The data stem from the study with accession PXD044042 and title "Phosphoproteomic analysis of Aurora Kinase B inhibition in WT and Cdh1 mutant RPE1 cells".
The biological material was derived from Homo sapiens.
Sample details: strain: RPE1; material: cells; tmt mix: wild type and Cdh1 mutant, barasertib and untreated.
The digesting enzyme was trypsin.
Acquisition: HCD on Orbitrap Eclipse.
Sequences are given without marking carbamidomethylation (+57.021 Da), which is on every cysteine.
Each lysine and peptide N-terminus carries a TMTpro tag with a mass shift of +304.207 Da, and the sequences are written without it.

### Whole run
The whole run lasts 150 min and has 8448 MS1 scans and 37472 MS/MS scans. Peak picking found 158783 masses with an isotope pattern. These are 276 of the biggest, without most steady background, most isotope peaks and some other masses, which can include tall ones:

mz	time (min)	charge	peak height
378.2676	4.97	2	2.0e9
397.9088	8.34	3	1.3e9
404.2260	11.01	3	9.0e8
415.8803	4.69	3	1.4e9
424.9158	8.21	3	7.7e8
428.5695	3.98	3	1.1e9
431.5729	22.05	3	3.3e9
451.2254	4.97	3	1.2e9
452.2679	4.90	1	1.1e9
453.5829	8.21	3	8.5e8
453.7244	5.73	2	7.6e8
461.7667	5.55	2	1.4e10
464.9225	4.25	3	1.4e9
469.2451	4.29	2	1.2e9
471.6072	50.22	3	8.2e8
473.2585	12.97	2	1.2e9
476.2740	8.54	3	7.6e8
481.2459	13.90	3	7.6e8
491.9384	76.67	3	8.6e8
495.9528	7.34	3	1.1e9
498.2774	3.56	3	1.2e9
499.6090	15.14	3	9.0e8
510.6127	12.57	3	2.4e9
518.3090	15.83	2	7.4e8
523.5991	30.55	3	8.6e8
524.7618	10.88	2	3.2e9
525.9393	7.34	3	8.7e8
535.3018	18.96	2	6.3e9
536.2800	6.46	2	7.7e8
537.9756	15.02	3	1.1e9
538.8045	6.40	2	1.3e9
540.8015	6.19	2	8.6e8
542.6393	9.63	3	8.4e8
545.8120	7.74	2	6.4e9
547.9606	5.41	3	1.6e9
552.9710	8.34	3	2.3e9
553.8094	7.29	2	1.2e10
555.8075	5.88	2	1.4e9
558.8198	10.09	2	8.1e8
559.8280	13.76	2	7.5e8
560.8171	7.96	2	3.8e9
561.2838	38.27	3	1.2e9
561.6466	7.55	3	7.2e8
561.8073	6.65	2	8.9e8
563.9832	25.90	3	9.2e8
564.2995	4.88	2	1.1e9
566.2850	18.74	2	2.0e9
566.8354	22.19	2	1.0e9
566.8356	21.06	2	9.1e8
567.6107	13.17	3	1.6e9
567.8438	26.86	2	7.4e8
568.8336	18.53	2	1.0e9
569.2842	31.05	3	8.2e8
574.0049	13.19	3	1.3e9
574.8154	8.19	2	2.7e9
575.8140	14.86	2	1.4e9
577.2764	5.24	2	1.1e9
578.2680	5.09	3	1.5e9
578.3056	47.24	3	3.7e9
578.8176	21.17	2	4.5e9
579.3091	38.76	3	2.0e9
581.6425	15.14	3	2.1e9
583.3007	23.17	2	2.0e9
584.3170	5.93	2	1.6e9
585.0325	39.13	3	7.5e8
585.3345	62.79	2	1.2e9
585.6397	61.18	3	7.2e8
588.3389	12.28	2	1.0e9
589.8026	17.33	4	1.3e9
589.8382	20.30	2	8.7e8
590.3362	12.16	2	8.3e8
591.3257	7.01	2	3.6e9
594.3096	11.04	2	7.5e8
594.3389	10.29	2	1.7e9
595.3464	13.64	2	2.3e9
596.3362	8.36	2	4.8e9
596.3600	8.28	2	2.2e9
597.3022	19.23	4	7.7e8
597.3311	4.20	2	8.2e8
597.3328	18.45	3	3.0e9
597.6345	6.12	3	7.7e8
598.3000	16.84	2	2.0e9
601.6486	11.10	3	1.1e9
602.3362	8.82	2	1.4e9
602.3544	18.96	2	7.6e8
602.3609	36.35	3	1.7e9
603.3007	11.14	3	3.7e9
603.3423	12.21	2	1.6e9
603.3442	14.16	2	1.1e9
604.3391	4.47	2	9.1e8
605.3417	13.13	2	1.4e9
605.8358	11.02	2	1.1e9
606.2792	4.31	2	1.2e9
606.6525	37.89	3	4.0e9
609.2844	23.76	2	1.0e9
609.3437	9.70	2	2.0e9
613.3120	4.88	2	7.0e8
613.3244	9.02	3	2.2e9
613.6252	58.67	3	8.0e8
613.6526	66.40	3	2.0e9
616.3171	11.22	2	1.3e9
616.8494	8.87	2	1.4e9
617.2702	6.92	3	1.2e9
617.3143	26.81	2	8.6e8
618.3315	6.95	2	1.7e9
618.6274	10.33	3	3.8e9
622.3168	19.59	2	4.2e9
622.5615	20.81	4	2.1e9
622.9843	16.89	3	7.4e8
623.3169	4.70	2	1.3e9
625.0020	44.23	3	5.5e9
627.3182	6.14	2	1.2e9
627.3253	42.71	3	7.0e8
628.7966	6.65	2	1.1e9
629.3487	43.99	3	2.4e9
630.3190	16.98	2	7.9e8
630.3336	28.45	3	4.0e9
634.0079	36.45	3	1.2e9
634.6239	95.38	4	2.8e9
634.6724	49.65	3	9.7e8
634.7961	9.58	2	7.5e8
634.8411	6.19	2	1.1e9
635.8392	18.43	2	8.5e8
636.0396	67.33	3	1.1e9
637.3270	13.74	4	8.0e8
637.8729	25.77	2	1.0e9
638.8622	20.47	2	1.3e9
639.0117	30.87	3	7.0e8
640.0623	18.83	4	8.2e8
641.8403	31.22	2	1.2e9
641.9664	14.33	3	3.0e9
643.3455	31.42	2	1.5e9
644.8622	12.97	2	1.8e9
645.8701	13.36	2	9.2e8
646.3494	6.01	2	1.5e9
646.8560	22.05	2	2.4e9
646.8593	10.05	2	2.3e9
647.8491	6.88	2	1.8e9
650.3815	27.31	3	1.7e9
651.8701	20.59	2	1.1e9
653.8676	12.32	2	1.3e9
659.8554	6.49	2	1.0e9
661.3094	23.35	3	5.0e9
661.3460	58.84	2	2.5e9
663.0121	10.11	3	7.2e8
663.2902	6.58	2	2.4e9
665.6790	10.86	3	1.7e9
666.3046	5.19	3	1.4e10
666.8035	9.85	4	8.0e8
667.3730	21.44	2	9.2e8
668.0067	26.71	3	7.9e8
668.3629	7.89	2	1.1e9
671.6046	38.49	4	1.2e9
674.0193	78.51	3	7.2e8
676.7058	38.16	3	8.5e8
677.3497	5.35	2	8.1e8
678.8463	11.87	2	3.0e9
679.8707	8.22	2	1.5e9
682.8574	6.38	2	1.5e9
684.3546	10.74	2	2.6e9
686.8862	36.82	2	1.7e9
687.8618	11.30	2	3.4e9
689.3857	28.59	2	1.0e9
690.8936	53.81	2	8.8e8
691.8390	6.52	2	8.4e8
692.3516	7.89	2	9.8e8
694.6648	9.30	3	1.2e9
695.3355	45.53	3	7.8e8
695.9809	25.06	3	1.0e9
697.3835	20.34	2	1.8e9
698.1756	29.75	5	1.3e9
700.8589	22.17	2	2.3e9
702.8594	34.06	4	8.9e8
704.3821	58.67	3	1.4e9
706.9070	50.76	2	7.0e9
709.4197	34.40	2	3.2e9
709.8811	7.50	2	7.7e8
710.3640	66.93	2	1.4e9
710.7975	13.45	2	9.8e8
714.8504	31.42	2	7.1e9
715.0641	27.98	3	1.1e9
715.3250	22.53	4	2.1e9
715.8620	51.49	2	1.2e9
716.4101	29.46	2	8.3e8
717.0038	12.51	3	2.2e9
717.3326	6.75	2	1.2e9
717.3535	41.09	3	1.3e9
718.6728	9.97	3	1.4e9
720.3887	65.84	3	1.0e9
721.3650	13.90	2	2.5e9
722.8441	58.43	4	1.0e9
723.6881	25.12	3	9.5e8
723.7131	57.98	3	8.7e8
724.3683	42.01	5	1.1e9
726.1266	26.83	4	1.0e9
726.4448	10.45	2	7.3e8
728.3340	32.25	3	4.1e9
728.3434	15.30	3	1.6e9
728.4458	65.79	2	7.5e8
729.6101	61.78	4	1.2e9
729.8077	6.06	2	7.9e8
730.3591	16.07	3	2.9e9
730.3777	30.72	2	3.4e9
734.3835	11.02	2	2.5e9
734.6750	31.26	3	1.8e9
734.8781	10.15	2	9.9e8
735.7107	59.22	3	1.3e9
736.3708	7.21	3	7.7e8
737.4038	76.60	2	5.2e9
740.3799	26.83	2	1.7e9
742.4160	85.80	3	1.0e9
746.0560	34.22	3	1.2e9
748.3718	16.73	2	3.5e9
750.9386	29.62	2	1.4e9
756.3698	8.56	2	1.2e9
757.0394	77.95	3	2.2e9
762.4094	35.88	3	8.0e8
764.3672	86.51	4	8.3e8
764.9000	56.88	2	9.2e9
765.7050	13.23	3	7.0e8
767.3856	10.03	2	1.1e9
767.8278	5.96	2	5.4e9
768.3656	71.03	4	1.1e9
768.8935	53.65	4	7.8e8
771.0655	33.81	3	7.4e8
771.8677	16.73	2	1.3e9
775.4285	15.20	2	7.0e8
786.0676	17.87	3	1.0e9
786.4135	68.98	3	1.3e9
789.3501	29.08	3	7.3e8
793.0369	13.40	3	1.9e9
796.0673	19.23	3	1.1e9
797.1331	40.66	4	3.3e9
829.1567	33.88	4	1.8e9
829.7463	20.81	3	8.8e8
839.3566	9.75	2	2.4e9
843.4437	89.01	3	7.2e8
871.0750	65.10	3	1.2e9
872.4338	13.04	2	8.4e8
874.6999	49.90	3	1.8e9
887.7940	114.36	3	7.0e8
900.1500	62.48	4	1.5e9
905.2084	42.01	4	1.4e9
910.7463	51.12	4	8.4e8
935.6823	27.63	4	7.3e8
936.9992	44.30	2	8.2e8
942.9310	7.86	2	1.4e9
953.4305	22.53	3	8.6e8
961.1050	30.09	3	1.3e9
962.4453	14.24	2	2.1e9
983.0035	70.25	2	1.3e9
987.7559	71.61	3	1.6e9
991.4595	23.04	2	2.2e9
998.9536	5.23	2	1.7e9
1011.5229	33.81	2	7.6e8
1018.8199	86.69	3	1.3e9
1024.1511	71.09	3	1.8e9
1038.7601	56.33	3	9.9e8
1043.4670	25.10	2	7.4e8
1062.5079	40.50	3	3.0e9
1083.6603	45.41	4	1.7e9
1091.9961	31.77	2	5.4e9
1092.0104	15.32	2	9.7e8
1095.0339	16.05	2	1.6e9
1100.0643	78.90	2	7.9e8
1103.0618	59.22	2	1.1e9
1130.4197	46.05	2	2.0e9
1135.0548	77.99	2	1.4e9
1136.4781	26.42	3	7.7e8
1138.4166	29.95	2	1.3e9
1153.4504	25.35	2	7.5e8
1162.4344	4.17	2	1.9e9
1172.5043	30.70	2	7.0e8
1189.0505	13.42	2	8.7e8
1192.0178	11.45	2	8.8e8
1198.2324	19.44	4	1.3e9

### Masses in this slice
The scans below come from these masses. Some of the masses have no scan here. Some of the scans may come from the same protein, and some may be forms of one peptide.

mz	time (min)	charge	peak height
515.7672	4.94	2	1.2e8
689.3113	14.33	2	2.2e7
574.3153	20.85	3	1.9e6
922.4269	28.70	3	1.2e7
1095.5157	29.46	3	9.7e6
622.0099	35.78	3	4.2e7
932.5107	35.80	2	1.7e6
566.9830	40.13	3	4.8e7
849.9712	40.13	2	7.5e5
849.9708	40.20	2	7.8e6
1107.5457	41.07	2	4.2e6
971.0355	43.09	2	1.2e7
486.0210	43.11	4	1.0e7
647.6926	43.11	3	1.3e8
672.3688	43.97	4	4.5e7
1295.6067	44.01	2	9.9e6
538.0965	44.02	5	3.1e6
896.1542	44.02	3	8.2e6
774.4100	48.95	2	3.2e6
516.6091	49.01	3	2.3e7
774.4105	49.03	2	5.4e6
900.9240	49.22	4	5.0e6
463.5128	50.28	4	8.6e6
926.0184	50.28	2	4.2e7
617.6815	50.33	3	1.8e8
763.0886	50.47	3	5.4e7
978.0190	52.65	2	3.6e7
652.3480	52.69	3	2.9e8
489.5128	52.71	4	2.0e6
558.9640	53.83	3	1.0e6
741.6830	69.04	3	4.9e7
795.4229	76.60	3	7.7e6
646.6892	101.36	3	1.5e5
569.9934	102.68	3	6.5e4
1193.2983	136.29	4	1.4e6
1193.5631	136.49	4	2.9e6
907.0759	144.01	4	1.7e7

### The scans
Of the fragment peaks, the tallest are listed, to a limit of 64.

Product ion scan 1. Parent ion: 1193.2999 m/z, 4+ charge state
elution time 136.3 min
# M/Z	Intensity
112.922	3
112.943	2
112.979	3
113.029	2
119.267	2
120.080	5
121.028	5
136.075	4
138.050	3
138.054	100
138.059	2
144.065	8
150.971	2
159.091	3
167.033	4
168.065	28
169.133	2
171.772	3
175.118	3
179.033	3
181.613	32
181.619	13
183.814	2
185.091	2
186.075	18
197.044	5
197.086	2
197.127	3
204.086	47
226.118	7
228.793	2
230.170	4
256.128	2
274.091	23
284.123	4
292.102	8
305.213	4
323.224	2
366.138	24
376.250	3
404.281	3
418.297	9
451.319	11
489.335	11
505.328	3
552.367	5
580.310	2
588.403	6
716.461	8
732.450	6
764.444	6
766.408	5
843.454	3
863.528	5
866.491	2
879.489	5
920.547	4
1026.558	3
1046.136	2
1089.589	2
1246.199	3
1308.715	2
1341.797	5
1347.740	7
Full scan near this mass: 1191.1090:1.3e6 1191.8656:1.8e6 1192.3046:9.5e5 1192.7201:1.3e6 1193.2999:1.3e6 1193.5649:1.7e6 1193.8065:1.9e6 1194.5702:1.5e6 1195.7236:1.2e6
Top candidate: IAVQFGPGFSWIAN(+2278.81)FTK, 90%
From: Lysosome-associated membrane glycoprotein 2 (LAMP2, P13473)
Fragment assignments:
- imm F, 120.080
- HexNAc fragment oxonium, 138.054
- HexNAc fragment oxonium, 144.065
- imm W, 159.091
- HexNAc-2H2O oxonium, 168.065
- HexNAc-H2O oxonium, 186.075
- HexNAc oxonium, 204.086
- NeuAc-H2O oxonium, 274.091
- NeuAc oxonium, 292.102
- whole tag, 305.213
- HexHexNAc oxonium, 366.138
- b1, 418.297
- y1, 451.319
- b2, 489.335
- y2, 552.367
- b3, 588.403
- b4, 716.461
- b5, 863.528
- b6, 920.547
- Y0++, 1246.199
- b10, 1308.715
- Y1++, 1347.740

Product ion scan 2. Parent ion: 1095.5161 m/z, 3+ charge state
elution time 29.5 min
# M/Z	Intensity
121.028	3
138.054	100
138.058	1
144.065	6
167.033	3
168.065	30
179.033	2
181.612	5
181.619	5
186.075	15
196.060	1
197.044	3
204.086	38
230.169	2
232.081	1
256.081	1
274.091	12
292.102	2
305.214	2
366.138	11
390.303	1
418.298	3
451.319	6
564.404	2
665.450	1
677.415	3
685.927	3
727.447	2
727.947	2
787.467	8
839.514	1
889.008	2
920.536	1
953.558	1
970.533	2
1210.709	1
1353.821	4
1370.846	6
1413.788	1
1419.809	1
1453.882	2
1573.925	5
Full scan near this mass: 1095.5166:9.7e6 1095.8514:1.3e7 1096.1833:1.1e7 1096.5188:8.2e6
Top candidate: LN(+1913.68)SSTIK, 90%
From: Lysosome-associated membrane glycoprotein 2 (LAMP2, P13473)
Fragment assignments:
- HexNAc fragment oxonium, 138.054
- HexNAc fragment oxonium, 144.065
- HexNAc-2H2O oxonium, 168.065
- HexNAc-H2O oxonium, 186.075
- HexNAc oxonium, 204.086
- NeuAc-H2O oxonium, 274.091
- NeuAc oxonium, 292.102
- whole tag, 305.214
- HexHexNAc oxonium, 366.138
- a1, 390.303
- b1, 418.298
- y1, 451.319
- y2, 564.404
- y3, 665.450
- Y0++, 685.927
- Y1++, 787.467
- y5, 839.514
- Y2++, 889.008
- b6, 920.536
- y6, 953.558
- Y0, 1370.846
- Y1, 1573.925

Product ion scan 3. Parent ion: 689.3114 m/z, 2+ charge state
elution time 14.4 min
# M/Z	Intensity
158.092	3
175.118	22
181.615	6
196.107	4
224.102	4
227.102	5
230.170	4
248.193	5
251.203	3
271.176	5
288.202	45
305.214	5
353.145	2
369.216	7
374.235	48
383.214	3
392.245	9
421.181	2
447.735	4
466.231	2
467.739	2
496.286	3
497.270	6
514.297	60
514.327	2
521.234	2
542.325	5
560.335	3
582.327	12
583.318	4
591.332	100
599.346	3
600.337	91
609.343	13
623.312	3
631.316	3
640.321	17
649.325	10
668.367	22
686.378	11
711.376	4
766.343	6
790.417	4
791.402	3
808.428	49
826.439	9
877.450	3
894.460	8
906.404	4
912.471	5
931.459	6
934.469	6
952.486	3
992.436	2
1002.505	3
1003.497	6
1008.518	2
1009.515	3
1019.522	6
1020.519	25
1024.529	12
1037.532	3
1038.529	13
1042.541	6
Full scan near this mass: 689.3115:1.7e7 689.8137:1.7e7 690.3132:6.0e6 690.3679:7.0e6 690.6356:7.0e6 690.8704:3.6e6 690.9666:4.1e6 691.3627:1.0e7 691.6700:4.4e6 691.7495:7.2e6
Top candidate: S(+79.97)PAGS(+79.97)PELR, 99%
From: Chromosome alignment-maintaining phosphoprotein 1 (CHAMP1, Q96JM3)
Fragment assignments:
- y1-NH3, 158.092
- y1, 175.118
- y2-NH3, 271.176
- y2, 288.202
- whole tag, 305.214
- y4-H2O, 496.286
- y4-NH3, 497.270
- y4, 514.297
- b3-H3PO4, 542.325
- y5-H3PO4, 583.318
- b4-H3PO4, 599.346
- precursor-H3PO4++, 640.321
- y7-H3PO4, 711.376
- b5-H3PO4, 766.343
- y8-H3PO4, 808.428
- y8, 906.404
- b7-H3PO4, 992.436

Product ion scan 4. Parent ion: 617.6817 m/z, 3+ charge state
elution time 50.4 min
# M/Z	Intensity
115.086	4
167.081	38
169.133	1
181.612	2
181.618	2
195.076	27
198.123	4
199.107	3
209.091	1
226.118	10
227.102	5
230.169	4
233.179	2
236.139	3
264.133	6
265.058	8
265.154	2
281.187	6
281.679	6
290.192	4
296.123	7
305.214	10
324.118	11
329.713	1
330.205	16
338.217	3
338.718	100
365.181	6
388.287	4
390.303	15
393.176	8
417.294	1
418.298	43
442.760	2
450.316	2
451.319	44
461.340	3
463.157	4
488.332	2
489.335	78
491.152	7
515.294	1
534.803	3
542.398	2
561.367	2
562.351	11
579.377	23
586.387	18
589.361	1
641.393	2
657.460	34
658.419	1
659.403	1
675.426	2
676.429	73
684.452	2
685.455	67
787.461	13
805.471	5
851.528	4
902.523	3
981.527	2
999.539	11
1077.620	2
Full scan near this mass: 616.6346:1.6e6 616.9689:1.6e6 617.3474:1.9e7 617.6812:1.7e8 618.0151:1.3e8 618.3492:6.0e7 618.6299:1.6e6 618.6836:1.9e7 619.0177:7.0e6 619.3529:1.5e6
Top candidate: LAPVPS(+79.97)PEPQK, 99%
From: Chromosome alignment-maintaining phosphoprotein 1 (CHAMP1, Q96JM3)
Fragment assignments:
- PQ-CO internal, 198.123
- PE-CO internal, 199.107
- PE-H2O internal, 209.091
- PQ internal, 226.118
- PE internal, 227.102
- PS(+79.97) internal, 265.058
- y2-NH3++, 281.679
- y2++, 290.192
- whole tag, 305.214
- y3-NH3++, 330.205
- y3++, 338.718
- a1, 390.303
- b1, 418.298
- y5-H2O++, 442.760
- y1, 451.319
- a2, 461.340
- b2, 489.335
- PS(+79.97)PE internal, 491.152
- y7-H3PO4++, 534.803
- y2-H2O, 561.367
- y2-NH3, 562.351
- y2, 579.377
- b3, 586.387
- a4, 657.460
- y3-H2O, 658.419
- y3-NH3, 659.403
- y3, 676.429
- b4, 685.455
- y4-H2O, 787.461
- y4, 805.471
- b6-H3PO4, 851.528
- y5, 902.523
- b8-H3PO4, 1077.620

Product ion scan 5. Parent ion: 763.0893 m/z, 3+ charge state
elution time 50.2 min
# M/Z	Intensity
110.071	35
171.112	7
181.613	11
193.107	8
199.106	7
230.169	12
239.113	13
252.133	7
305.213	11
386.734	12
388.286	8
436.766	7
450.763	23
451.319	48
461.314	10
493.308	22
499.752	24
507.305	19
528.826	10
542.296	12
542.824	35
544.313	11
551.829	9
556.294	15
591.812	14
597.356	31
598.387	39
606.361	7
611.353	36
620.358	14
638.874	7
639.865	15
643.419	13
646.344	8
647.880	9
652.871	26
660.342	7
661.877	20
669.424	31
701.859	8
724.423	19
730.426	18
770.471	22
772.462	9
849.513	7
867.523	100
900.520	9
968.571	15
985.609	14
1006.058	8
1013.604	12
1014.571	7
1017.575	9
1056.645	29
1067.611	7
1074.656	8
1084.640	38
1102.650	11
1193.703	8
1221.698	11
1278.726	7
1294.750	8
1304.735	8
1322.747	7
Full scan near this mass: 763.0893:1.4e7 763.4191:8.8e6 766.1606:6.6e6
Top candidate: RLS(+79.97)EQLAHTPTAFK, 99%
From: Phosphatidylinositol 4-kinase beta (PI4KB, Q9UBF8)
Fragment assignments:
- imm H, 110.071
- TP-CO internal, 171.112
- TP internal, 199.106
- HT internal, 239.113
- whole tag, 305.213
- b4-H3PO4++, 386.734
- b5-H3PO4++, 450.763
- y1, 451.319
- b1, 461.314
- b5++, 499.752
- b6-H3PO4++, 507.305
- b7-H3PO4++, 542.824
- y7-H2O++, 544.313
- b6++, 556.294
- b7++, 591.812
- y2, 598.387
- b8-H3PO4++, 611.353
- b3-H3PO4, 643.419
- b8++, 660.342
- b9-H3PO4++, 661.877
- y3, 669.424
- b9-H2O++, 701.859
- precursor-H3PO4+++, 730.426
- y4, 770.471
- b4-H3PO4, 772.462
- y5-H2O, 849.513
- y5, 867.523
- b5-H3PO4, 900.520
- y6, 968.571
- b6-H3PO4, 1013.604
- b7-H3PO4, 1084.640
- b8-H3PO4, 1221.698
- b9-H3PO4, 1322.747

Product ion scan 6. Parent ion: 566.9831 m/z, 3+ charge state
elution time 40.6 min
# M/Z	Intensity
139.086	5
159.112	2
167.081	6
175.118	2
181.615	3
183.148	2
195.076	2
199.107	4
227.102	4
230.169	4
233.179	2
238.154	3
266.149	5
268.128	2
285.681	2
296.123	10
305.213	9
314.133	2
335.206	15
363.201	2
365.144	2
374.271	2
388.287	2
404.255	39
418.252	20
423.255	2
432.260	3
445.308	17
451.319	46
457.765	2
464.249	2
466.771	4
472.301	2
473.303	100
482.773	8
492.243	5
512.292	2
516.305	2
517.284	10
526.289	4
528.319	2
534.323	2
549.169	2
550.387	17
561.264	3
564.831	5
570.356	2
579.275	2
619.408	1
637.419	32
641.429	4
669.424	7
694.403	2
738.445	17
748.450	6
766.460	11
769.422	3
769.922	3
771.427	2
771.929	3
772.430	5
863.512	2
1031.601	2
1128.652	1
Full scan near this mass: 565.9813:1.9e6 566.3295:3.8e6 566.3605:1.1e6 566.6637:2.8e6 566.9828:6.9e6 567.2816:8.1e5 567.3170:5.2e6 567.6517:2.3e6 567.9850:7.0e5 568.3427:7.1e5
Top candidate: PAPVS(+79.97)PESVK, 99%
From: Chromosome alignment-maintaining phosphoprotein 1 (CHAMP1, Q96JM3)
Fragment assignments:
- PE-CO internal, 199.107
- PE internal, 227.102
- PES-H2O internal, 296.123
- whole tag, 305.213
- PES internal, 314.133
- a1, 374.271
- y5-H2O++, 423.255
- y5++, 432.260
- a2, 445.308
- y1, 451.319
- y6-H3PO4++, 466.771
- b2, 473.303
- y7-H3PO4++, 516.305
- precursor-H3PO4+++, 534.323
- y2, 550.387
- y8-H3PO4++, 564.831
- b3, 570.356
- y3-H2O, 619.408
- y3, 637.419
- a4, 641.429
- b4, 669.424
- b5-H3PO4, 738.445
- y4-H2O, 748.450
- y4, 766.460
- y5, 863.512
- y7-H3PO4, 1031.601
- y8-H3PO4, 1128.652

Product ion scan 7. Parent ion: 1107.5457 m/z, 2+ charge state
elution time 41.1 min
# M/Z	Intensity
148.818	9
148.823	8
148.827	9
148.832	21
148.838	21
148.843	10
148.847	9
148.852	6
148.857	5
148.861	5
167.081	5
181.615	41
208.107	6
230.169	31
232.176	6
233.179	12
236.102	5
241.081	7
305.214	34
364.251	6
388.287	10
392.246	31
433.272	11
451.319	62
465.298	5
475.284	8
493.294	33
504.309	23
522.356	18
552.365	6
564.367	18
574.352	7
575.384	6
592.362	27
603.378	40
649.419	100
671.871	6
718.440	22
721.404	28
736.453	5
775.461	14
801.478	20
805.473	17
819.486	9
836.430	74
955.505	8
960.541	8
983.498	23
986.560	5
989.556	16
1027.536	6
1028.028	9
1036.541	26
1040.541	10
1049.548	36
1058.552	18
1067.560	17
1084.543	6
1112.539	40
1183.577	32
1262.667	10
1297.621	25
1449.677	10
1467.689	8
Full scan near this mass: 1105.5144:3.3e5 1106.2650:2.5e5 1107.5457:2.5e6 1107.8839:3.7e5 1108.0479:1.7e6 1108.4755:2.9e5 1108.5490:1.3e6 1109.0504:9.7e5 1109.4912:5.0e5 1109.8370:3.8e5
Top candidate: STVEDFEANTS(+79.97)PTK, 75%; alternatively STVEDFEANT(+79.97)SPTK, 25%
The doubt is over which residue is modified.
From: Protein FAM171B (FAM171B, Q6P995)
Fragment assignments, assuming the first:
- whole tag, 305.214
- a1, 364.251
- b1, 392.246
- y1, 451.319
- a2, 465.298
- b2-H2O, 475.284
- b2, 493.294
- y2, 552.365
- a3, 564.367
- b3-H2O, 574.352
- b3, 592.362
- y3, 649.419
- y4-H3PO4, 718.440
- b4, 721.404
- y5-H3PO4, 819.486
- b5, 836.430
- a6, 955.505
- b6, 983.498
- precursor-H3PO4++, 1058.552
- y7-H2O, 1084.543
- b7, 1112.539
- b8, 1183.577
- b9, 1297.621
- b11-H3PO4, 1467.689

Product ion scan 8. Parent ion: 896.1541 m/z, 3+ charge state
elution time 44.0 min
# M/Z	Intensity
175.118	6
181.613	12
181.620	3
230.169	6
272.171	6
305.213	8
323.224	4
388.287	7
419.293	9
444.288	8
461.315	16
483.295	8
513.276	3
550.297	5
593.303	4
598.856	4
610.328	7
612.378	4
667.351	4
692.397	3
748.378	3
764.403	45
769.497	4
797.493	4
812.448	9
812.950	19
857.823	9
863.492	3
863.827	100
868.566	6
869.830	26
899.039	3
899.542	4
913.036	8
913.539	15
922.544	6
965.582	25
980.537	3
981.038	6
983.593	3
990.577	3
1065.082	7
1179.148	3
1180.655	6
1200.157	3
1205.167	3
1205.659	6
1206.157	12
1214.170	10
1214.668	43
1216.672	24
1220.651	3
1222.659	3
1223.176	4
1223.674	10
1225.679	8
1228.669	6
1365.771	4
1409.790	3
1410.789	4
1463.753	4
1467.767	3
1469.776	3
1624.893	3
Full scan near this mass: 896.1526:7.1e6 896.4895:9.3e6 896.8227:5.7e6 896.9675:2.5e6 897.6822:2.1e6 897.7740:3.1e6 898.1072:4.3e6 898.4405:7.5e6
Top candidate: RPAPAVS(+79.97)PGSWKPGPPGSPR, 98%
From: Chromosome alignment-maintaining phosphoprotein 1 (CHAMP1, Q96JM3)
Fragment assignments:
- y1, 175.118
- y2, 272.171
- whole tag, 305.213
- b1, 461.315
- b7-H3PO4++, 483.295
- y5, 513.276
- y6-NH3, 593.303
- y9++, 598.856
- y6, 610.328
- b3-NH3, 612.378
- y7, 667.351
- y8, 764.403
- a5, 769.497
- b5, 797.493
- y13++, 812.448
- precursor-H3PO4+++, 863.492
- b12-H3PO4++, 913.036
- b12-H3PO4++ isotope, 913.539
- b7-H3PO4, 965.582
- y17-H3PO4++, 980.537

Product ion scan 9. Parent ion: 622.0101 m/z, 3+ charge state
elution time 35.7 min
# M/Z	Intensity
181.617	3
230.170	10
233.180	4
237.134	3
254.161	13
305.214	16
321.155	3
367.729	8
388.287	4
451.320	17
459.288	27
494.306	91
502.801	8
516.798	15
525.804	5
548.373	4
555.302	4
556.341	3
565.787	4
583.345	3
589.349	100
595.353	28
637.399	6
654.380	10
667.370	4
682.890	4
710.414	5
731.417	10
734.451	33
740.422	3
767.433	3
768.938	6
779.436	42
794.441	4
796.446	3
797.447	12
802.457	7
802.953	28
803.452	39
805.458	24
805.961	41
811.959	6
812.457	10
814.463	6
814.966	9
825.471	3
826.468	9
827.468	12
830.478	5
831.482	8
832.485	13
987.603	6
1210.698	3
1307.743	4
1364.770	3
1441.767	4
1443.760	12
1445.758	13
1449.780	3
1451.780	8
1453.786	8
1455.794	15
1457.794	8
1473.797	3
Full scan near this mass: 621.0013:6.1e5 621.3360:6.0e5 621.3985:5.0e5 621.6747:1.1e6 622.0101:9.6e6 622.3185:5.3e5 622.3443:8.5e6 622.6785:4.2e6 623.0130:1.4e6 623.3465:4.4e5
Top candidate: PGPPGS(+79.97)PRPWK, 99%
From: Chromosome alignment-maintaining phosphoprotein 1 (CHAMP1, Q96JM3)
Fragment assignments:
- PR internal, 254.161
- whole tag, 305.214
- y3++, 367.729
- y1, 451.320
- b2, 459.288
- y5++, 494.306
- b8-H3PO4++, 516.798
- b3, 556.341
- b8++, 565.787
- precursor-H3PO4+++, 589.349
- y2, 637.399
- y9-H3PO4++, 654.380
- y10-H3PO4++, 682.890
- b5, 710.414
- y3, 734.451
- b6-H3PO4, 779.436
- y5, 987.603
- y8-H3PO4, 1210.698
- y9-H3PO4, 1307.743
- y10-H3PO4, 1364.770

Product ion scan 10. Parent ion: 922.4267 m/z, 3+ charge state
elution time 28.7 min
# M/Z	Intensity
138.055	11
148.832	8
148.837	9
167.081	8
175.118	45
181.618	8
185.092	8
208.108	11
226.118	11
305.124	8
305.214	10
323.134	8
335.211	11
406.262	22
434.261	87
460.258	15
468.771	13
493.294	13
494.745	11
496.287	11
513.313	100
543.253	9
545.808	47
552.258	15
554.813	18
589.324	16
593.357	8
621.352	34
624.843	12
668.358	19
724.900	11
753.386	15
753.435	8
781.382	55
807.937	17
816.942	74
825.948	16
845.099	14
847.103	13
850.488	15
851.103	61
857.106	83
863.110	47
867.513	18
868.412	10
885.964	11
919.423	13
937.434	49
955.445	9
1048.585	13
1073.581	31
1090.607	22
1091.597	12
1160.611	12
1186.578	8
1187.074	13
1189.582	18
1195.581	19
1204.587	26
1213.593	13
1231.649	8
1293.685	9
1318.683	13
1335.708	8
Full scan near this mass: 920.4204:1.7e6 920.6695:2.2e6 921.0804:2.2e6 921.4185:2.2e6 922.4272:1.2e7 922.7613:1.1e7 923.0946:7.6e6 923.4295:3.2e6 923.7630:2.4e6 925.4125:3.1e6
Top candidate: TSQCSS(+79.97)PSLSASPGS(+79.97)PTRPQIR, 75%; alternatively TSQCSS(+79.97)PSLSAS(+79.97)PGSPTRPQIR, 20%; alternatively TSQCSSPS(+79.97)LSASPGS(+79.97)PTRPQIR, 5%
The doubt is over which residue is modified.
From: Zinc finger E-box-binding homeobox 1 (ZEB1, P37275)
Fragment assignments, assuming the first:
- PS-H2O internal, 167.081
- y1, 175.118
- PS internal, 185.092
- PQ internal, 226.118
- whole tag, 305.214
- y5++, 335.211
- b1, 406.262
- y7++, 434.261
- y8-H3PO4++, 468.771
- b2, 493.294
- y4-NH3, 496.287
- y4, 513.313
- y10-H3PO4++, 545.808
- y11-H3PO4++, 589.324
- a3, 593.357
- b3, 621.352
- y12-H3PO4++, 624.843
- y13-H3PO4++, 668.358
- y14-H3PO4++, 724.900
- a4, 753.386
- y6-NH3, 753.435
- b4, 781.382
- y16-H3PO4++, 816.942
- y7-NH3, 850.488
- y7, 867.513
- b5, 868.412
- b6-H3PO4, 937.434
- y10-H3PO4, 1090.607
- y13-H3PO4, 1335.708

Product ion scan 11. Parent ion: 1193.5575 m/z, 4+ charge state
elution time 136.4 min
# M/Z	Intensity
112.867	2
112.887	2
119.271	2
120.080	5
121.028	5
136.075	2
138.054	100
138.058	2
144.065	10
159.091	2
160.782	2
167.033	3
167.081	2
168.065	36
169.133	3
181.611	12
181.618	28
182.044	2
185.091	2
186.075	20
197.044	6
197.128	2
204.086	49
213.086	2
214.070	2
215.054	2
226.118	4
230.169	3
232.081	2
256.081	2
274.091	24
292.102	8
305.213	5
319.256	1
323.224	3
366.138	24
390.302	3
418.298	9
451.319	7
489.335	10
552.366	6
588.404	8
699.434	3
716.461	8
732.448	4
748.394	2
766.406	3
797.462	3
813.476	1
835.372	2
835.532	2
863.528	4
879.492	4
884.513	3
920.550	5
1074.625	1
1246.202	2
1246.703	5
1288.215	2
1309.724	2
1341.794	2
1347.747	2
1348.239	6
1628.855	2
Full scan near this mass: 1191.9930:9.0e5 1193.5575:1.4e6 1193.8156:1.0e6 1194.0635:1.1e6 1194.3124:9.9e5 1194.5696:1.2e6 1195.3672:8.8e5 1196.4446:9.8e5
Top candidate: IAVQFGPGFSWIAN(+2278.81)FTK selected as M+1, 90%
From: Lysosome-associated membrane glycoprotein 2 (LAMP2, P13473)
Fragment assignments:
- imm F, 120.080
- HexNAc fragment oxonium, 138.054
- HexNAc fragment oxonium, 144.065
- imm W, 159.091
- HexNAc-2H2O oxonium, 168.065
- HexNAc-H2O oxonium, 186.075
- HexNAc oxonium, 204.086
- NeuAc-H2O oxonium, 274.091
- NeuAc oxonium, 292.102
- whole tag, 305.213
- HexHexNAc oxonium, 366.138
- a1, 390.302
- b1, 418.298
- y1, 451.319
- b2, 489.335
- y2, 552.366
- b3, 588.404
- y3, 699.434
- b4, 716.461
- y4, 813.476
- a5, 835.532
- b5, 863.528
- y5, 884.513
- b6, 920.550
- b8, 1074.625
- Y0++, 1246.202
- Y0++ isotope, 1246.703
- Y1++, 1347.747
- Y1++ isotope, 1348.239

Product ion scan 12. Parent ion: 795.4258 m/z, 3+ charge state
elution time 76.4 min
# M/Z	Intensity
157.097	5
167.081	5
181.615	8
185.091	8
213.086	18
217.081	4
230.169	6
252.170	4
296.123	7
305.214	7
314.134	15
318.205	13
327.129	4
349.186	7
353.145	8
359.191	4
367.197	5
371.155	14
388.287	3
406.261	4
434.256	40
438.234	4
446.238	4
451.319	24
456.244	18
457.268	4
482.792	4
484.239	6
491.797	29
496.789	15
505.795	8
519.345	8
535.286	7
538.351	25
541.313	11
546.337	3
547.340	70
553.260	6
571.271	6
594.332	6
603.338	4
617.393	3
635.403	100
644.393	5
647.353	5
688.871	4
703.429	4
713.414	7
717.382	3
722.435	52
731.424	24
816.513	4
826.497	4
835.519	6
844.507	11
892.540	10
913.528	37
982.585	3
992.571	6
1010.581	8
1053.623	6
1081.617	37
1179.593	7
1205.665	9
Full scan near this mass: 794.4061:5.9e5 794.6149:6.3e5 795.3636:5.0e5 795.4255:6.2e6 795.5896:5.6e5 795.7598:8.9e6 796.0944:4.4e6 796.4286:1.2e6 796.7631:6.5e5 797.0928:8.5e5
Top candidate: ELPSLS(+79.97)PAPDTGLSPSK, 99%
From: Phosphatidylinositol 4-kinase beta (PI4KB, Q9UBF8)
Fragment assignments:
- PS-CO internal, 157.097
- PS-H2O internal, 167.081
- PS internal, 185.091
- PD internal, 213.086
- DT internal, 217.081
- PDT-H2O internal, 296.123
- whole tag, 305.214
- PDT internal, 314.134
- y3++, 318.205
- TGLS internal, 359.191
- PDTG internal, 371.155
- a1, 406.261
- b1, 434.256
- y1, 451.319
- PDTGL internal, 484.239
- a2, 519.345
- y2, 538.351
- b2, 547.340
- PDTGLS internal, 571.271
- y9-H2O++, 594.332
- y9++, 603.338
- y3-H2O, 617.393
- y3, 635.403
- b3, 644.393
- a4, 703.429
- b4-H2O, 713.414
- y4, 722.435
- b4, 731.424
- a5, 816.513
- b5-H2O, 826.497
- y5, 835.519
- b5, 844.507
- y6, 892.540
- b6-H3PO4, 913.528
- b7-H3PO4, 1010.581
- b8-H3PO4, 1081.617
- b8, 1179.593
- y9, 1205.665

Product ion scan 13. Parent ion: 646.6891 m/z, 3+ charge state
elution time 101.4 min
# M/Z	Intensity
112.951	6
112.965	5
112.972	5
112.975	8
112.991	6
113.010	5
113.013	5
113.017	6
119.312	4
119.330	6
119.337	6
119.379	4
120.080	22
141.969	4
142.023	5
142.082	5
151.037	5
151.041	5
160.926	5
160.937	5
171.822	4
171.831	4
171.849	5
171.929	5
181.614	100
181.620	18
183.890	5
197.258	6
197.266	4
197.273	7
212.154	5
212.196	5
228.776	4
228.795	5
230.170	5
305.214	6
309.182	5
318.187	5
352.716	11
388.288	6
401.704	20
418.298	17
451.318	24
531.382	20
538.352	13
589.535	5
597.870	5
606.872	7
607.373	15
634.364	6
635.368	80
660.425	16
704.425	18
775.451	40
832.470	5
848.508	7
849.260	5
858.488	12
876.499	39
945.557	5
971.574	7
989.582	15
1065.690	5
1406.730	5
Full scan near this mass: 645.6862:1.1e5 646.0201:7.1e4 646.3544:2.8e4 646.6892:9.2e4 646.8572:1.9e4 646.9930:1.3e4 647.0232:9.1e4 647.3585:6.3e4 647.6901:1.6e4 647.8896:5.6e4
Top candidate: LLEDTLFPS(+79.97)SK, 98%
From: Chromosome alignment-maintaining phosphoprotein 1 (CHAMP1, Q96JM3)
Fragment assignments:
- imm F, 120.080
- whole tag, 305.214
- y4-H3PO4++, 352.716
- y4++, 401.704
- b1, 418.298
- y1, 451.318
- b2, 531.382
- y2, 538.352
- y3-H3PO4, 607.373
- b3, 660.425
- y4-H3PO4, 704.425
- b4, 775.451
- a5, 848.508
- b5-H2O, 858.488
- b5, 876.499
- b6-H2O, 971.574
- b6, 989.582

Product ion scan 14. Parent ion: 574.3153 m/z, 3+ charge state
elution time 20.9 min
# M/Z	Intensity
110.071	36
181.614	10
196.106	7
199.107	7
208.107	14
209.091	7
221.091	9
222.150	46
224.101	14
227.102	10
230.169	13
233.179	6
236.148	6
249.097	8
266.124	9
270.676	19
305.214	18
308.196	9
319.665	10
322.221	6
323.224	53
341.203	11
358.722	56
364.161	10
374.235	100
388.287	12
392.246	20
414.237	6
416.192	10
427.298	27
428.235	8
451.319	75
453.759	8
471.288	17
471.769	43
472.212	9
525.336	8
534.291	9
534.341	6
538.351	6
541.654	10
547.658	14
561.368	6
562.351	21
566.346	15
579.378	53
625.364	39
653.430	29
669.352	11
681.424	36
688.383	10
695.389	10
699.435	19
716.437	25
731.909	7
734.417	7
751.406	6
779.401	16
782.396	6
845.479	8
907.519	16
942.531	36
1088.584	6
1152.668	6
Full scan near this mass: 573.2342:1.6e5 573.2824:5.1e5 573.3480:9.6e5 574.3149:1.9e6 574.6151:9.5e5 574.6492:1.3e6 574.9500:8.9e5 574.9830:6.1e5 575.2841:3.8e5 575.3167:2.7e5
Top candidate: S(+79.97)PPLPEHQK, 99%
From: Chromosome alignment-maintaining phosphoprotein 1 (CHAMP1, Q96JM3)
Fragment assignments:
- imm H, 110.071
- PE-CO internal, 199.107
- PE-H2O internal, 209.091
- PE internal, 227.102
- HQ internal, 266.124
- whole tag, 305.214
- PPL internal, 308.196
- y3++, 358.722
- PEH internal, 364.161
- y4-H2O++, 414.237
- y1, 451.319
- b2-H3PO4, 471.288
- y5++, 471.769
- b1, 472.212
- PPLPE internal, 534.291
- precursor-H3PO4+++, 541.654
- y2-H2O, 561.368
- y2-NH3, 562.351
- y2, 579.378
- y8++, 625.364
- b4-H3PO4, 681.424
- y3, 716.437
- a4, 751.406
- b4, 779.401
- y4, 845.479
- b6-H3PO4, 907.519
- y5, 942.531
- y7, 1152.668

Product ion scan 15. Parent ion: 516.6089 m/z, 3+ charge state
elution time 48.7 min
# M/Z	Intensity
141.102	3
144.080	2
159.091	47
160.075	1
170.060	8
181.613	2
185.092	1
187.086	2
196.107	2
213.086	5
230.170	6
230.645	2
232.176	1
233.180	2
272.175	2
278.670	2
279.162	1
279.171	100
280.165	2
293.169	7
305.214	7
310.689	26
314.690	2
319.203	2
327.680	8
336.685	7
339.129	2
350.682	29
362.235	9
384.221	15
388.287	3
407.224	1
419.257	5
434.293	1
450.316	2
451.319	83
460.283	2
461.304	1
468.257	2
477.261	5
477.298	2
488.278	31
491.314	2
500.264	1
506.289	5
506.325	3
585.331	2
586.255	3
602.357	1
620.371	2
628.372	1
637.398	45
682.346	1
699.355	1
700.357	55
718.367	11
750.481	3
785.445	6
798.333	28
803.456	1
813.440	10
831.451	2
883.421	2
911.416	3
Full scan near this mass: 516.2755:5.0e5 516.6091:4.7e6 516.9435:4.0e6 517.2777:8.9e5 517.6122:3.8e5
Top candidate: GGS(+79.97)PDLWK, 99%
From: Chromosome alignment-maintaining phosphoprotein 1 (CHAMP1, Q96JM3)
Fragment assignments:
- imm W, 159.091
- PD-CO internal, 185.092
- PD internal, 213.086
- whole tag, 305.214
- y2-NH3++, 310.689
- y2++, 319.203
- b1, 362.235
- b2, 419.257
- y1-NH3, 434.293
- y1, 451.319
- b3-H3PO4, 488.278
- b4-H3PO4, 585.331
- b3, 586.255
- y2-NH3, 620.371
- y2, 637.398
- b5-H3PO4, 700.357
- y3, 750.481
- b5, 798.333
- b6-H3PO4, 813.440
- a6, 883.421
- b6, 911.416

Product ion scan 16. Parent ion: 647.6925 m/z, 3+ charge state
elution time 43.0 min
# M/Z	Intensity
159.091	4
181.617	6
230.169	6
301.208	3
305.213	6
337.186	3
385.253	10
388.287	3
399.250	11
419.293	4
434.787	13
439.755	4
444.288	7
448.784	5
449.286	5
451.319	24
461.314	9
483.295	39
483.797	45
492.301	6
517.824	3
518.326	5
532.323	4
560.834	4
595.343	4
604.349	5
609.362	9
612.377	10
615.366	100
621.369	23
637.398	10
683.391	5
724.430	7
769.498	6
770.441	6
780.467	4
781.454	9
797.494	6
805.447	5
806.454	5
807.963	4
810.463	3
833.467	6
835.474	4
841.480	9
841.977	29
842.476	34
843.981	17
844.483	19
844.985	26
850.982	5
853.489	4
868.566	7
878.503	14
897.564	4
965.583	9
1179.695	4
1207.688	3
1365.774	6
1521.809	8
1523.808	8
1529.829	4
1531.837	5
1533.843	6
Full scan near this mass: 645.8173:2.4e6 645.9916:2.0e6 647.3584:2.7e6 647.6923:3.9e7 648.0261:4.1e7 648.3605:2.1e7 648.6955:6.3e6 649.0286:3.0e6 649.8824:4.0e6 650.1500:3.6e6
Compared with scan 8, the neutral mass is about 745.38 Da lighter. Shared peaks include that scan's b1 and b5. Moved by the same mass, divided by the ion's charge: scan 8's y13++ to 439.755 (y5++ here).
Top candidate: RPAPAVS(+79.97)PGSWK, 99%
From: Chromosome alignment-maintaining phosphoprotein 1 (CHAMP1, Q96JM3)
Fragment assignments:
- imm W, 159.091
- whole tag, 305.213
- PAPA internal, 337.186
- b5++, 399.250
- y5++, 439.755
- b6++, 448.784
- b6++ isotope, 449.286
- y1, 451.319
- b1, 461.314
- b7-H3PO4++, 483.295
- b7-H3PO4++ isotope, 483.797
- b3-NH3, 612.377
- y2, 637.398
- y3, 724.430
- a5, 769.498
- b5-NH3, 780.467
- y4, 781.454
- b5, 797.494
- y5, 878.503
- b7-H3PO4, 965.583

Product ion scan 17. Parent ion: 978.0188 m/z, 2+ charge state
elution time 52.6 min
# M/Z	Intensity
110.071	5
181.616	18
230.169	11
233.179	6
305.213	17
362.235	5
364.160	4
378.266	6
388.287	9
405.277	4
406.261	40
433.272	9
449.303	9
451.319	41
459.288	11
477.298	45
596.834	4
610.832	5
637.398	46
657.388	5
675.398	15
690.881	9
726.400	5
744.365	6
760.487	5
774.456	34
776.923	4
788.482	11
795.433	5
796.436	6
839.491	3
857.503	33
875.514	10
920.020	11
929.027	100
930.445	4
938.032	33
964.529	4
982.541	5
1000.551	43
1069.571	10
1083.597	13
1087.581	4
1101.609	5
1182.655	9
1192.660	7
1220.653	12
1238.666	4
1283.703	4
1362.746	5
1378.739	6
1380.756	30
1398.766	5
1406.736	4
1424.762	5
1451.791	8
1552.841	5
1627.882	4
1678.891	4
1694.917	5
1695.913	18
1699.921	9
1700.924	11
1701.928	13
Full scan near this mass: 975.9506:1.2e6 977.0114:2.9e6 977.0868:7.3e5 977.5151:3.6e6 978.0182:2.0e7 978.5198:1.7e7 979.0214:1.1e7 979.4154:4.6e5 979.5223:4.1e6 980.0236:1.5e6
Top candidate: TAPTLS(+79.97)PEHWK, 99%
From: Chromosome alignment-maintaining phosphoprotein 1 (CHAMP1, Q96JM3)
Fragment assignments:
- imm H, 110.071
- whole tag, 305.213
- PEH internal, 364.160
- a1, 378.266
- b1, 406.261
- a2, 449.303
- y1, 451.319
- b2-H2O, 459.288
- b2, 477.298
- b9-H3PO4++, 610.832
- y2, 637.398
- b4-H2O, 657.388
- b4, 675.398
- y9-H3PO4++, 690.881
- y10-H3PO4++, 726.400
- a5, 760.487
- y3, 774.456
- b5, 788.482
- b6-H3PO4, 857.503
- precursor-H3PO4++, 929.027
- y5-H2O, 982.541
- y5, 1000.551
- y6-H3PO4, 1069.571
- b8-H3PO4, 1083.597
- y7-H3PO4, 1182.655
- b9-H3PO4, 1220.653
- y8-H3PO4, 1283.703
- y9-H3PO4, 1380.756
- b10-H3PO4, 1406.736
- y10-H3PO4, 1451.791

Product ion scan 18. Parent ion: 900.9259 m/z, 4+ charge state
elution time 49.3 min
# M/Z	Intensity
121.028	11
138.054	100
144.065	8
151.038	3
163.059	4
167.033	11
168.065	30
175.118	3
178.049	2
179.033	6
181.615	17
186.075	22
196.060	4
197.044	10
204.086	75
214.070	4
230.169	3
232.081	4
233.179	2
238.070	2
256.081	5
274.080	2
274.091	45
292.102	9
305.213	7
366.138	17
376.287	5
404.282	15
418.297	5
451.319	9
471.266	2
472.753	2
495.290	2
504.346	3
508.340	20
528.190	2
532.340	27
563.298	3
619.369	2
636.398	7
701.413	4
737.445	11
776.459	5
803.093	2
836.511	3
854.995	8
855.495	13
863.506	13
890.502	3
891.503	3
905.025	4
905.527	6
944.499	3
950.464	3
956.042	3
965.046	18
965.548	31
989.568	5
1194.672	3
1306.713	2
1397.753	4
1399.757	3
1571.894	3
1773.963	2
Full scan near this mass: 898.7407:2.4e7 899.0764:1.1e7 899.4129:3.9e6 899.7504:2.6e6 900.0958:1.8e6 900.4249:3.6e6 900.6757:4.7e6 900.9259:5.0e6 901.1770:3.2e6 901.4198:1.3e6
Top candidate: VQPFN(+1872.65)VTQGK selected as M+2, 90%
From: Lysosome-associated membrane glycoprotein 2 (LAMP2, P13473)
Fragment assignments:
- HexNAc fragment oxonium, 138.054
- HexNAc fragment oxonium, 144.065
- HexNAc-2H2O oxonium, 168.065
- HexNAc-H2O oxonium, 186.075
- HexNAc oxonium, 204.086
- NeuAc-H2O oxonium, 274.091
- NeuAc oxonium, 292.102
- whole tag, 305.213
- HexHexNAc oxonium, 366.138
- a1, 376.287
- b1, 404.282
- y1, 451.319
- a2, 504.346
- y2, 508.340
- Hex2HexNAc oxonium, 528.190
- b2, 532.340
- y3-NH3, 619.369
- y3, 636.398
- y4, 737.445
- b4, 776.459
- y5, 836.511
- Y0++, 863.506
- b5, 890.502
- b5 isotope, 891.503
- Y1++, 965.046
- Y1++ isotope, 965.548
- b6, 989.568
- y8, 1194.672

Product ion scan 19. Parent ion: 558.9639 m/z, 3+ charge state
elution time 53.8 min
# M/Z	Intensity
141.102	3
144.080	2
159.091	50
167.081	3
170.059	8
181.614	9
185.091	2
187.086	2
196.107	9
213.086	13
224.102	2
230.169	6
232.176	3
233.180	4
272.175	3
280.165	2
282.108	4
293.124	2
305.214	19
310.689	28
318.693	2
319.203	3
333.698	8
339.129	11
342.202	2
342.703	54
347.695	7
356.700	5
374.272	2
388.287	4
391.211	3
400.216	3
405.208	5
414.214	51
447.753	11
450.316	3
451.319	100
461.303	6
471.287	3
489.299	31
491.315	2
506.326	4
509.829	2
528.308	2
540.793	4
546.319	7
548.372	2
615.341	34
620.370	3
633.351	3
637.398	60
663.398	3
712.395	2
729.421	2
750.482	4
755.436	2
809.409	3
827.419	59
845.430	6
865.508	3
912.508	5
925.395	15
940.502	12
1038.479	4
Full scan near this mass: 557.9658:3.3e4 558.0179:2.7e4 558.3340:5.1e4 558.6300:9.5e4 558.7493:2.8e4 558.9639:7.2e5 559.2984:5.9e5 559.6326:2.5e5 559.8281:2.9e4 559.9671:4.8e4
Top candidate: PSGS(+79.97)PDLWK, 99%
From: Chromosome alignment-maintaining phosphoprotein 1 (CHAMP1, Q96JM3)
Fragment assignments:
- imm W, 159.091
- PD-CO internal, 185.091
- PD internal, 213.086
- whole tag, 305.214
- y2-NH3++, 310.689
- y2++, 319.203
- a1, 374.272
- y1, 451.319
- a2, 461.303
- b2-H2O, 471.287
- b2, 489.299
- b3-H2O, 528.308
- b3, 546.319
- b4-H3PO4, 615.341
- y2-NH3, 620.370
- y2, 637.398
- b5-H3PO4, 712.395
- y3, 750.482
- b6-H3PO4, 827.419
- y4, 865.508
- b6, 925.395
- b7-H3PO4, 940.502
- b7, 1038.479

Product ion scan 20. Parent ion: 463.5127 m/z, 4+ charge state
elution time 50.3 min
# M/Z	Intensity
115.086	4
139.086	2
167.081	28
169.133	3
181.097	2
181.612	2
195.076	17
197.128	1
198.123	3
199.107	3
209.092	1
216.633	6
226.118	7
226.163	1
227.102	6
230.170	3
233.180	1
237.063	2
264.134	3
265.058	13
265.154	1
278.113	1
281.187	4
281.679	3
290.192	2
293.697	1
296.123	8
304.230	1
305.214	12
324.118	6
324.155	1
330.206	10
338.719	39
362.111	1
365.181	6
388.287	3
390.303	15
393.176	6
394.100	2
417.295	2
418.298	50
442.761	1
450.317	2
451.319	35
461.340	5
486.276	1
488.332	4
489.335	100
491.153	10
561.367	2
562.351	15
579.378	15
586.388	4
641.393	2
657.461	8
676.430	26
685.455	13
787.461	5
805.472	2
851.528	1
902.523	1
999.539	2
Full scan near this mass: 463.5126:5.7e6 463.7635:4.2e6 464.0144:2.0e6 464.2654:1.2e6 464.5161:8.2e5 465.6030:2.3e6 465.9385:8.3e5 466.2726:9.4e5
The same neutral mass as scan 4, in a different charge state and at about the same time. Recurring here: scan 4's b4, y1, y2, y2++, y3, y3++, y4 and y5.
Top candidate: LAPVPS(+79.97)PEPQK, 99%
From: Chromosome alignment-maintaining phosphoprotein 1 (CHAMP1, Q96JM3)
Fragment assignments:
- PV-CO internal, 169.133
- PV internal, 197.128
- PQ-CO internal, 198.123
- PE-CO internal, 199.107
- PE-H2O internal, 209.092
- PQ internal, 226.118
- y1++, 226.163
- PE internal, 227.102
- PS(+79.97)-CO internal, 237.063
- PS(+79.97) internal, 265.058
- y2-NH3++, 281.679
- y2++, 290.192
- whole tag, 305.214
- PEP internal, 324.155
- y3-NH3++, 330.206
- y3++, 338.719
- PS(+79.97)P internal, 362.111
- a1, 390.303
- S(+79.97)PE internal, 394.100
- b1, 418.298
- y5-H2O++, 442.761
- y1, 451.319
- a2, 461.340
- y6-H3PO4++, 486.276
- b2, 489.335
- PS(+79.97)PE internal, 491.153
- y2-H2O, 561.367
- y2-NH3, 562.351
- y2, 579.378
- b3, 586.388
- a4, 657.461
- y3, 676.430
- b4, 685.455
- y4-H2O, 787.461
- y4, 805.472
- b6-H3PO4, 851.528
- y5, 902.523

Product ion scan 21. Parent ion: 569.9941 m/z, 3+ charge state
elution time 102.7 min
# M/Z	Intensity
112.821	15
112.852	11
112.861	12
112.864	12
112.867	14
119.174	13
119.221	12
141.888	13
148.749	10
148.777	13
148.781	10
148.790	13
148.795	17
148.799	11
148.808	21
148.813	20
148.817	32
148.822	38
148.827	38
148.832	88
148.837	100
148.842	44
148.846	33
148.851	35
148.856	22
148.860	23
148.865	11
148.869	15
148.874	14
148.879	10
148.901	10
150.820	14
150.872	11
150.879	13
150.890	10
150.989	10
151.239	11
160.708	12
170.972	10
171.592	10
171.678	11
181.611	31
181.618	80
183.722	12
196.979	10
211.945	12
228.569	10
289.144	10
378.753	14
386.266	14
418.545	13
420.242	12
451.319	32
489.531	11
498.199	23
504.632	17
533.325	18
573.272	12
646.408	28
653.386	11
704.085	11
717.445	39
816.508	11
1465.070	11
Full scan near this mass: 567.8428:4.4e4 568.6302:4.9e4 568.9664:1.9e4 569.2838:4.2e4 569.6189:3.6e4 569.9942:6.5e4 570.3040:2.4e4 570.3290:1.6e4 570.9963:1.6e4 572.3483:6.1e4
Top candidate: DILAVLT(+79.97)M(+15.99)K, 90%
From: Heat shock 70 kDa protein 14 (HSPA14, Q0VDF9)
Fragment assignments:
- b1, 420.242
- y1, 451.319
- b2, 533.325
- b3, 646.408
- b4, 717.445
- b5, 816.508

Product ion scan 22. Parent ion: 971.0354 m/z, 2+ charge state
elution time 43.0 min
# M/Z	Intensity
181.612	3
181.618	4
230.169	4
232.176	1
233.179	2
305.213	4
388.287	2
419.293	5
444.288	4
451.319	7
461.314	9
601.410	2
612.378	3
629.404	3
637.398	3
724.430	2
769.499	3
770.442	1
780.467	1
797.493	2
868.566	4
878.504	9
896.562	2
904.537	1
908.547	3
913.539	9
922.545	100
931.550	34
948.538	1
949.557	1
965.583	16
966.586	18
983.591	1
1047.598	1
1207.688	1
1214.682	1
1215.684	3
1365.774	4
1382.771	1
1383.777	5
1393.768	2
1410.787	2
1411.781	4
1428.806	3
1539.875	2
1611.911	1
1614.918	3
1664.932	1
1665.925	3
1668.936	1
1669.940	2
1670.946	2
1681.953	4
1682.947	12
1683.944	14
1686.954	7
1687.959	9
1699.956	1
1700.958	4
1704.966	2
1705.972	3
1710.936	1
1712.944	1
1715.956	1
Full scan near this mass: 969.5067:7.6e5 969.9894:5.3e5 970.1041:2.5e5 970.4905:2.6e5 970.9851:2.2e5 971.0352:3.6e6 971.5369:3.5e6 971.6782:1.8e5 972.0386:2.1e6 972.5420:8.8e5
The same neutral mass as scan 16, in a different charge state and at about the same time. Shared peaks include that scan's b1, b5, y1, y2, y3 and y5.
Top candidate: RPAPAVS(+79.97)PGSWK, 99%
From: Chromosome alignment-maintaining phosphoprotein 1 (CHAMP1, Q96JM3)
Fragment assignments:
- whole tag, 305.213
- y1, 451.319
- b1, 461.314
- a3, 601.410
- b3-NH3, 612.378
- b3, 629.404
- y2, 637.398
- y3, 724.430
- a5, 769.499
- b5-NH3, 780.467
- b5, 797.493
- a6, 868.566
- y5, 878.504
- b6, 896.562
- b7-H3PO4, 965.583
- b7-H3PO4 isotope, 966.586
- y9-H3PO4, 1214.682
- y11-H3PO4, 1382.771

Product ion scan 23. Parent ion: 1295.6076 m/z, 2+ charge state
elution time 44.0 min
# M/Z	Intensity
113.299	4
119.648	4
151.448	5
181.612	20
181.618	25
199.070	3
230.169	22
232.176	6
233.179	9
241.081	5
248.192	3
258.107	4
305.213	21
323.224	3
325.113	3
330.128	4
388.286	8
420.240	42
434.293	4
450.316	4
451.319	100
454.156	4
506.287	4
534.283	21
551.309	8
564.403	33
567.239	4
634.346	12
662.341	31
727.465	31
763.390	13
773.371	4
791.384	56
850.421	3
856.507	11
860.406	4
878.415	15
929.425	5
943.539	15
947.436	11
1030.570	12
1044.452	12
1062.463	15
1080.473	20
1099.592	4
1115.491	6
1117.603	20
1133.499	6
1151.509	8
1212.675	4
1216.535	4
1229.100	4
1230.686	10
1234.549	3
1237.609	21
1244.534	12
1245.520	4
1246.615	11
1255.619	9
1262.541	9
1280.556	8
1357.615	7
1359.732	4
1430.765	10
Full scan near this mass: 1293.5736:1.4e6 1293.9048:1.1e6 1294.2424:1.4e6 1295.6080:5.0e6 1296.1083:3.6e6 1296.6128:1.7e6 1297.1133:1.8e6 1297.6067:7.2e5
Top candidate: DNQESS(+79.97)DAELSSSEYIK, 95%
From: Chromosome alignment-maintaining phosphoprotein 1 (CHAMP1, Q96JM3)
Fragment assignments:
- QE internal, 258.107
- whole tag, 305.213
- b1, 420.240
- y1-NH3, 434.293
- y1, 451.319
- a2, 506.287
- b2, 534.283
- y2, 564.403
- a3, 634.346
- b3, 662.341
- y3, 727.465
- a4, 763.390
- b4-H2O, 773.371
- b4, 791.384
- a5, 850.421
- y4, 856.507
- b5-H2O, 860.406
- b5, 878.415
- y5, 943.539
- b6-H3PO4, 947.436
- y6, 1030.570
- b7-H3PO4, 1062.463
- y7-H2O, 1099.592
- y7, 1117.603
- b8-H3PO4, 1133.499
- y8-H2O, 1212.675
- y8, 1230.686
- precursor-H3PO4++, 1246.615
- b9-H3PO4, 1262.541
- y9, 1359.732
- y10, 1430.765

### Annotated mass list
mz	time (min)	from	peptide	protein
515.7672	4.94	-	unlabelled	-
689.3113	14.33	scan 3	S(+79.97)PAGS(+79.97)PELR	CHAMP1
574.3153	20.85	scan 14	S(+79.97)PPLPEHQK	CHAMP1
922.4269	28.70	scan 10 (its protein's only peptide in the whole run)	TSQCSS(+79.97)PSLSASPGS(+79.97)PTRPQIR (site uncertain)	ZEB1 (rests on one peptide)
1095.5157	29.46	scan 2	LN(+1913.68)SSTIK	LAMP2
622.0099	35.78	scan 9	PGPPGS(+79.97)PRPWK	CHAMP1
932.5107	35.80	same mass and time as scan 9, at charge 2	PGPPGS(+79.97)PRPWK	CHAMP1
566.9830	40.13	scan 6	PAPVS(+79.97)PESVK	CHAMP1
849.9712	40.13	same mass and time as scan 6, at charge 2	PAPVS(+79.97)PESVK	CHAMP1
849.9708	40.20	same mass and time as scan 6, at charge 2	PAPVS(+79.97)PESVK	CHAMP1
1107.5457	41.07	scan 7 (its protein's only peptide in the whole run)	STVEDFEANTS(+79.97)PTK (site uncertain)	FAM171B (rests on one peptide)
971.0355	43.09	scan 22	RPAPAVS(+79.97)PGSWK	CHAMP1
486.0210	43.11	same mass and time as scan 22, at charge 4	RPAPAVS(+79.97)PGSWK	CHAMP1
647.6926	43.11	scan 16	RPAPAVS(+79.97)PGSWK	CHAMP1
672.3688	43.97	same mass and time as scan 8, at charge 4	RPAPAVS(+79.97)PGSWKPGPPGSPR	CHAMP1
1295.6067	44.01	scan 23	DNQESS(+79.97)DAELSSSEYIK	CHAMP1
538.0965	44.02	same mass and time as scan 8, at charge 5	RPAPAVS(+79.97)PGSWKPGPPGSPR	CHAMP1
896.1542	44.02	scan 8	RPAPAVS(+79.97)PGSWKPGPPGSPR	CHAMP1
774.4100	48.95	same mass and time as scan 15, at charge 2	GGS(+79.97)PDLWK	CHAMP1
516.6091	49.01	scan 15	GGS(+79.97)PDLWK	CHAMP1
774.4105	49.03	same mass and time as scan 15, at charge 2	GGS(+79.97)PDLWK	CHAMP1
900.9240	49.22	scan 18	VQPFN(+1872.65)VTQGK selected as M+2	LAMP2
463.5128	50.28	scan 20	LAPVPS(+79.97)PEPQK	CHAMP1
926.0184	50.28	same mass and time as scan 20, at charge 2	LAPVPS(+79.97)PEPQK	CHAMP1
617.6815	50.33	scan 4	LAPVPS(+79.97)PEPQK	CHAMP1
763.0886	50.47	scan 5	RLS(+79.97)EQLAHTPTAFK	PI4KB
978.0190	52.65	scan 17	TAPTLS(+79.97)PEHWK	CHAMP1
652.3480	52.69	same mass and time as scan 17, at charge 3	TAPTLS(+79.97)PEHWK	CHAMP1
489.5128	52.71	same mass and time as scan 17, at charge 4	TAPTLS(+79.97)PEHWK	CHAMP1
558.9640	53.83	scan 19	PSGS(+79.97)PDLWK	CHAMP1
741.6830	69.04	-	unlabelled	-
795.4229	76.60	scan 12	ELPSLS(+79.97)PAPDTGLSPSK	PI4KB
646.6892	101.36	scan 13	LLEDTLFPS(+79.97)SK	CHAMP1
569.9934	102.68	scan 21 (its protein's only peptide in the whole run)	DILAVLT(+79.97)M(+15.99)K	HSPA14 (rests on one peptide)
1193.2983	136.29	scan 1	IAVQFGPGFSWIAN(+2278.81)FTK	LAMP2
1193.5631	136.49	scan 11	IAVQFGPGFSWIAN(+2278.81)FTK selected as M+1	LAMP2
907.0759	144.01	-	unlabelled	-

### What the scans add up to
- Scans 1, 2, 11 and 18: 3 peptides of Lysosome-associated membrane glycoprotein 2 (LAMP2, P13473). These scans cover residues 88-104, 274-280 and 352-361 of its 410 residues.
- Scans 3, 4, 6, 8, 9, 13, 14, 15, 16, 17, 19, 20, 22 and 23: 12 peptides of Chromosome alignment-maintaining phosphoprotein 1 (CHAMP1, Q96JM3). These scans cover residues 108-116, 199-219, 302-324, 400-410, 432-440, 442-450, 474-481, 607-617 and 622-638 of its 812 residues.
- Scans 5 and 12: 2 peptides of Phosphatidylinositol 4-kinase beta (PI4KB, Q9UBF8). These scans cover residues 253-269 and 509-522 of its 816 residues.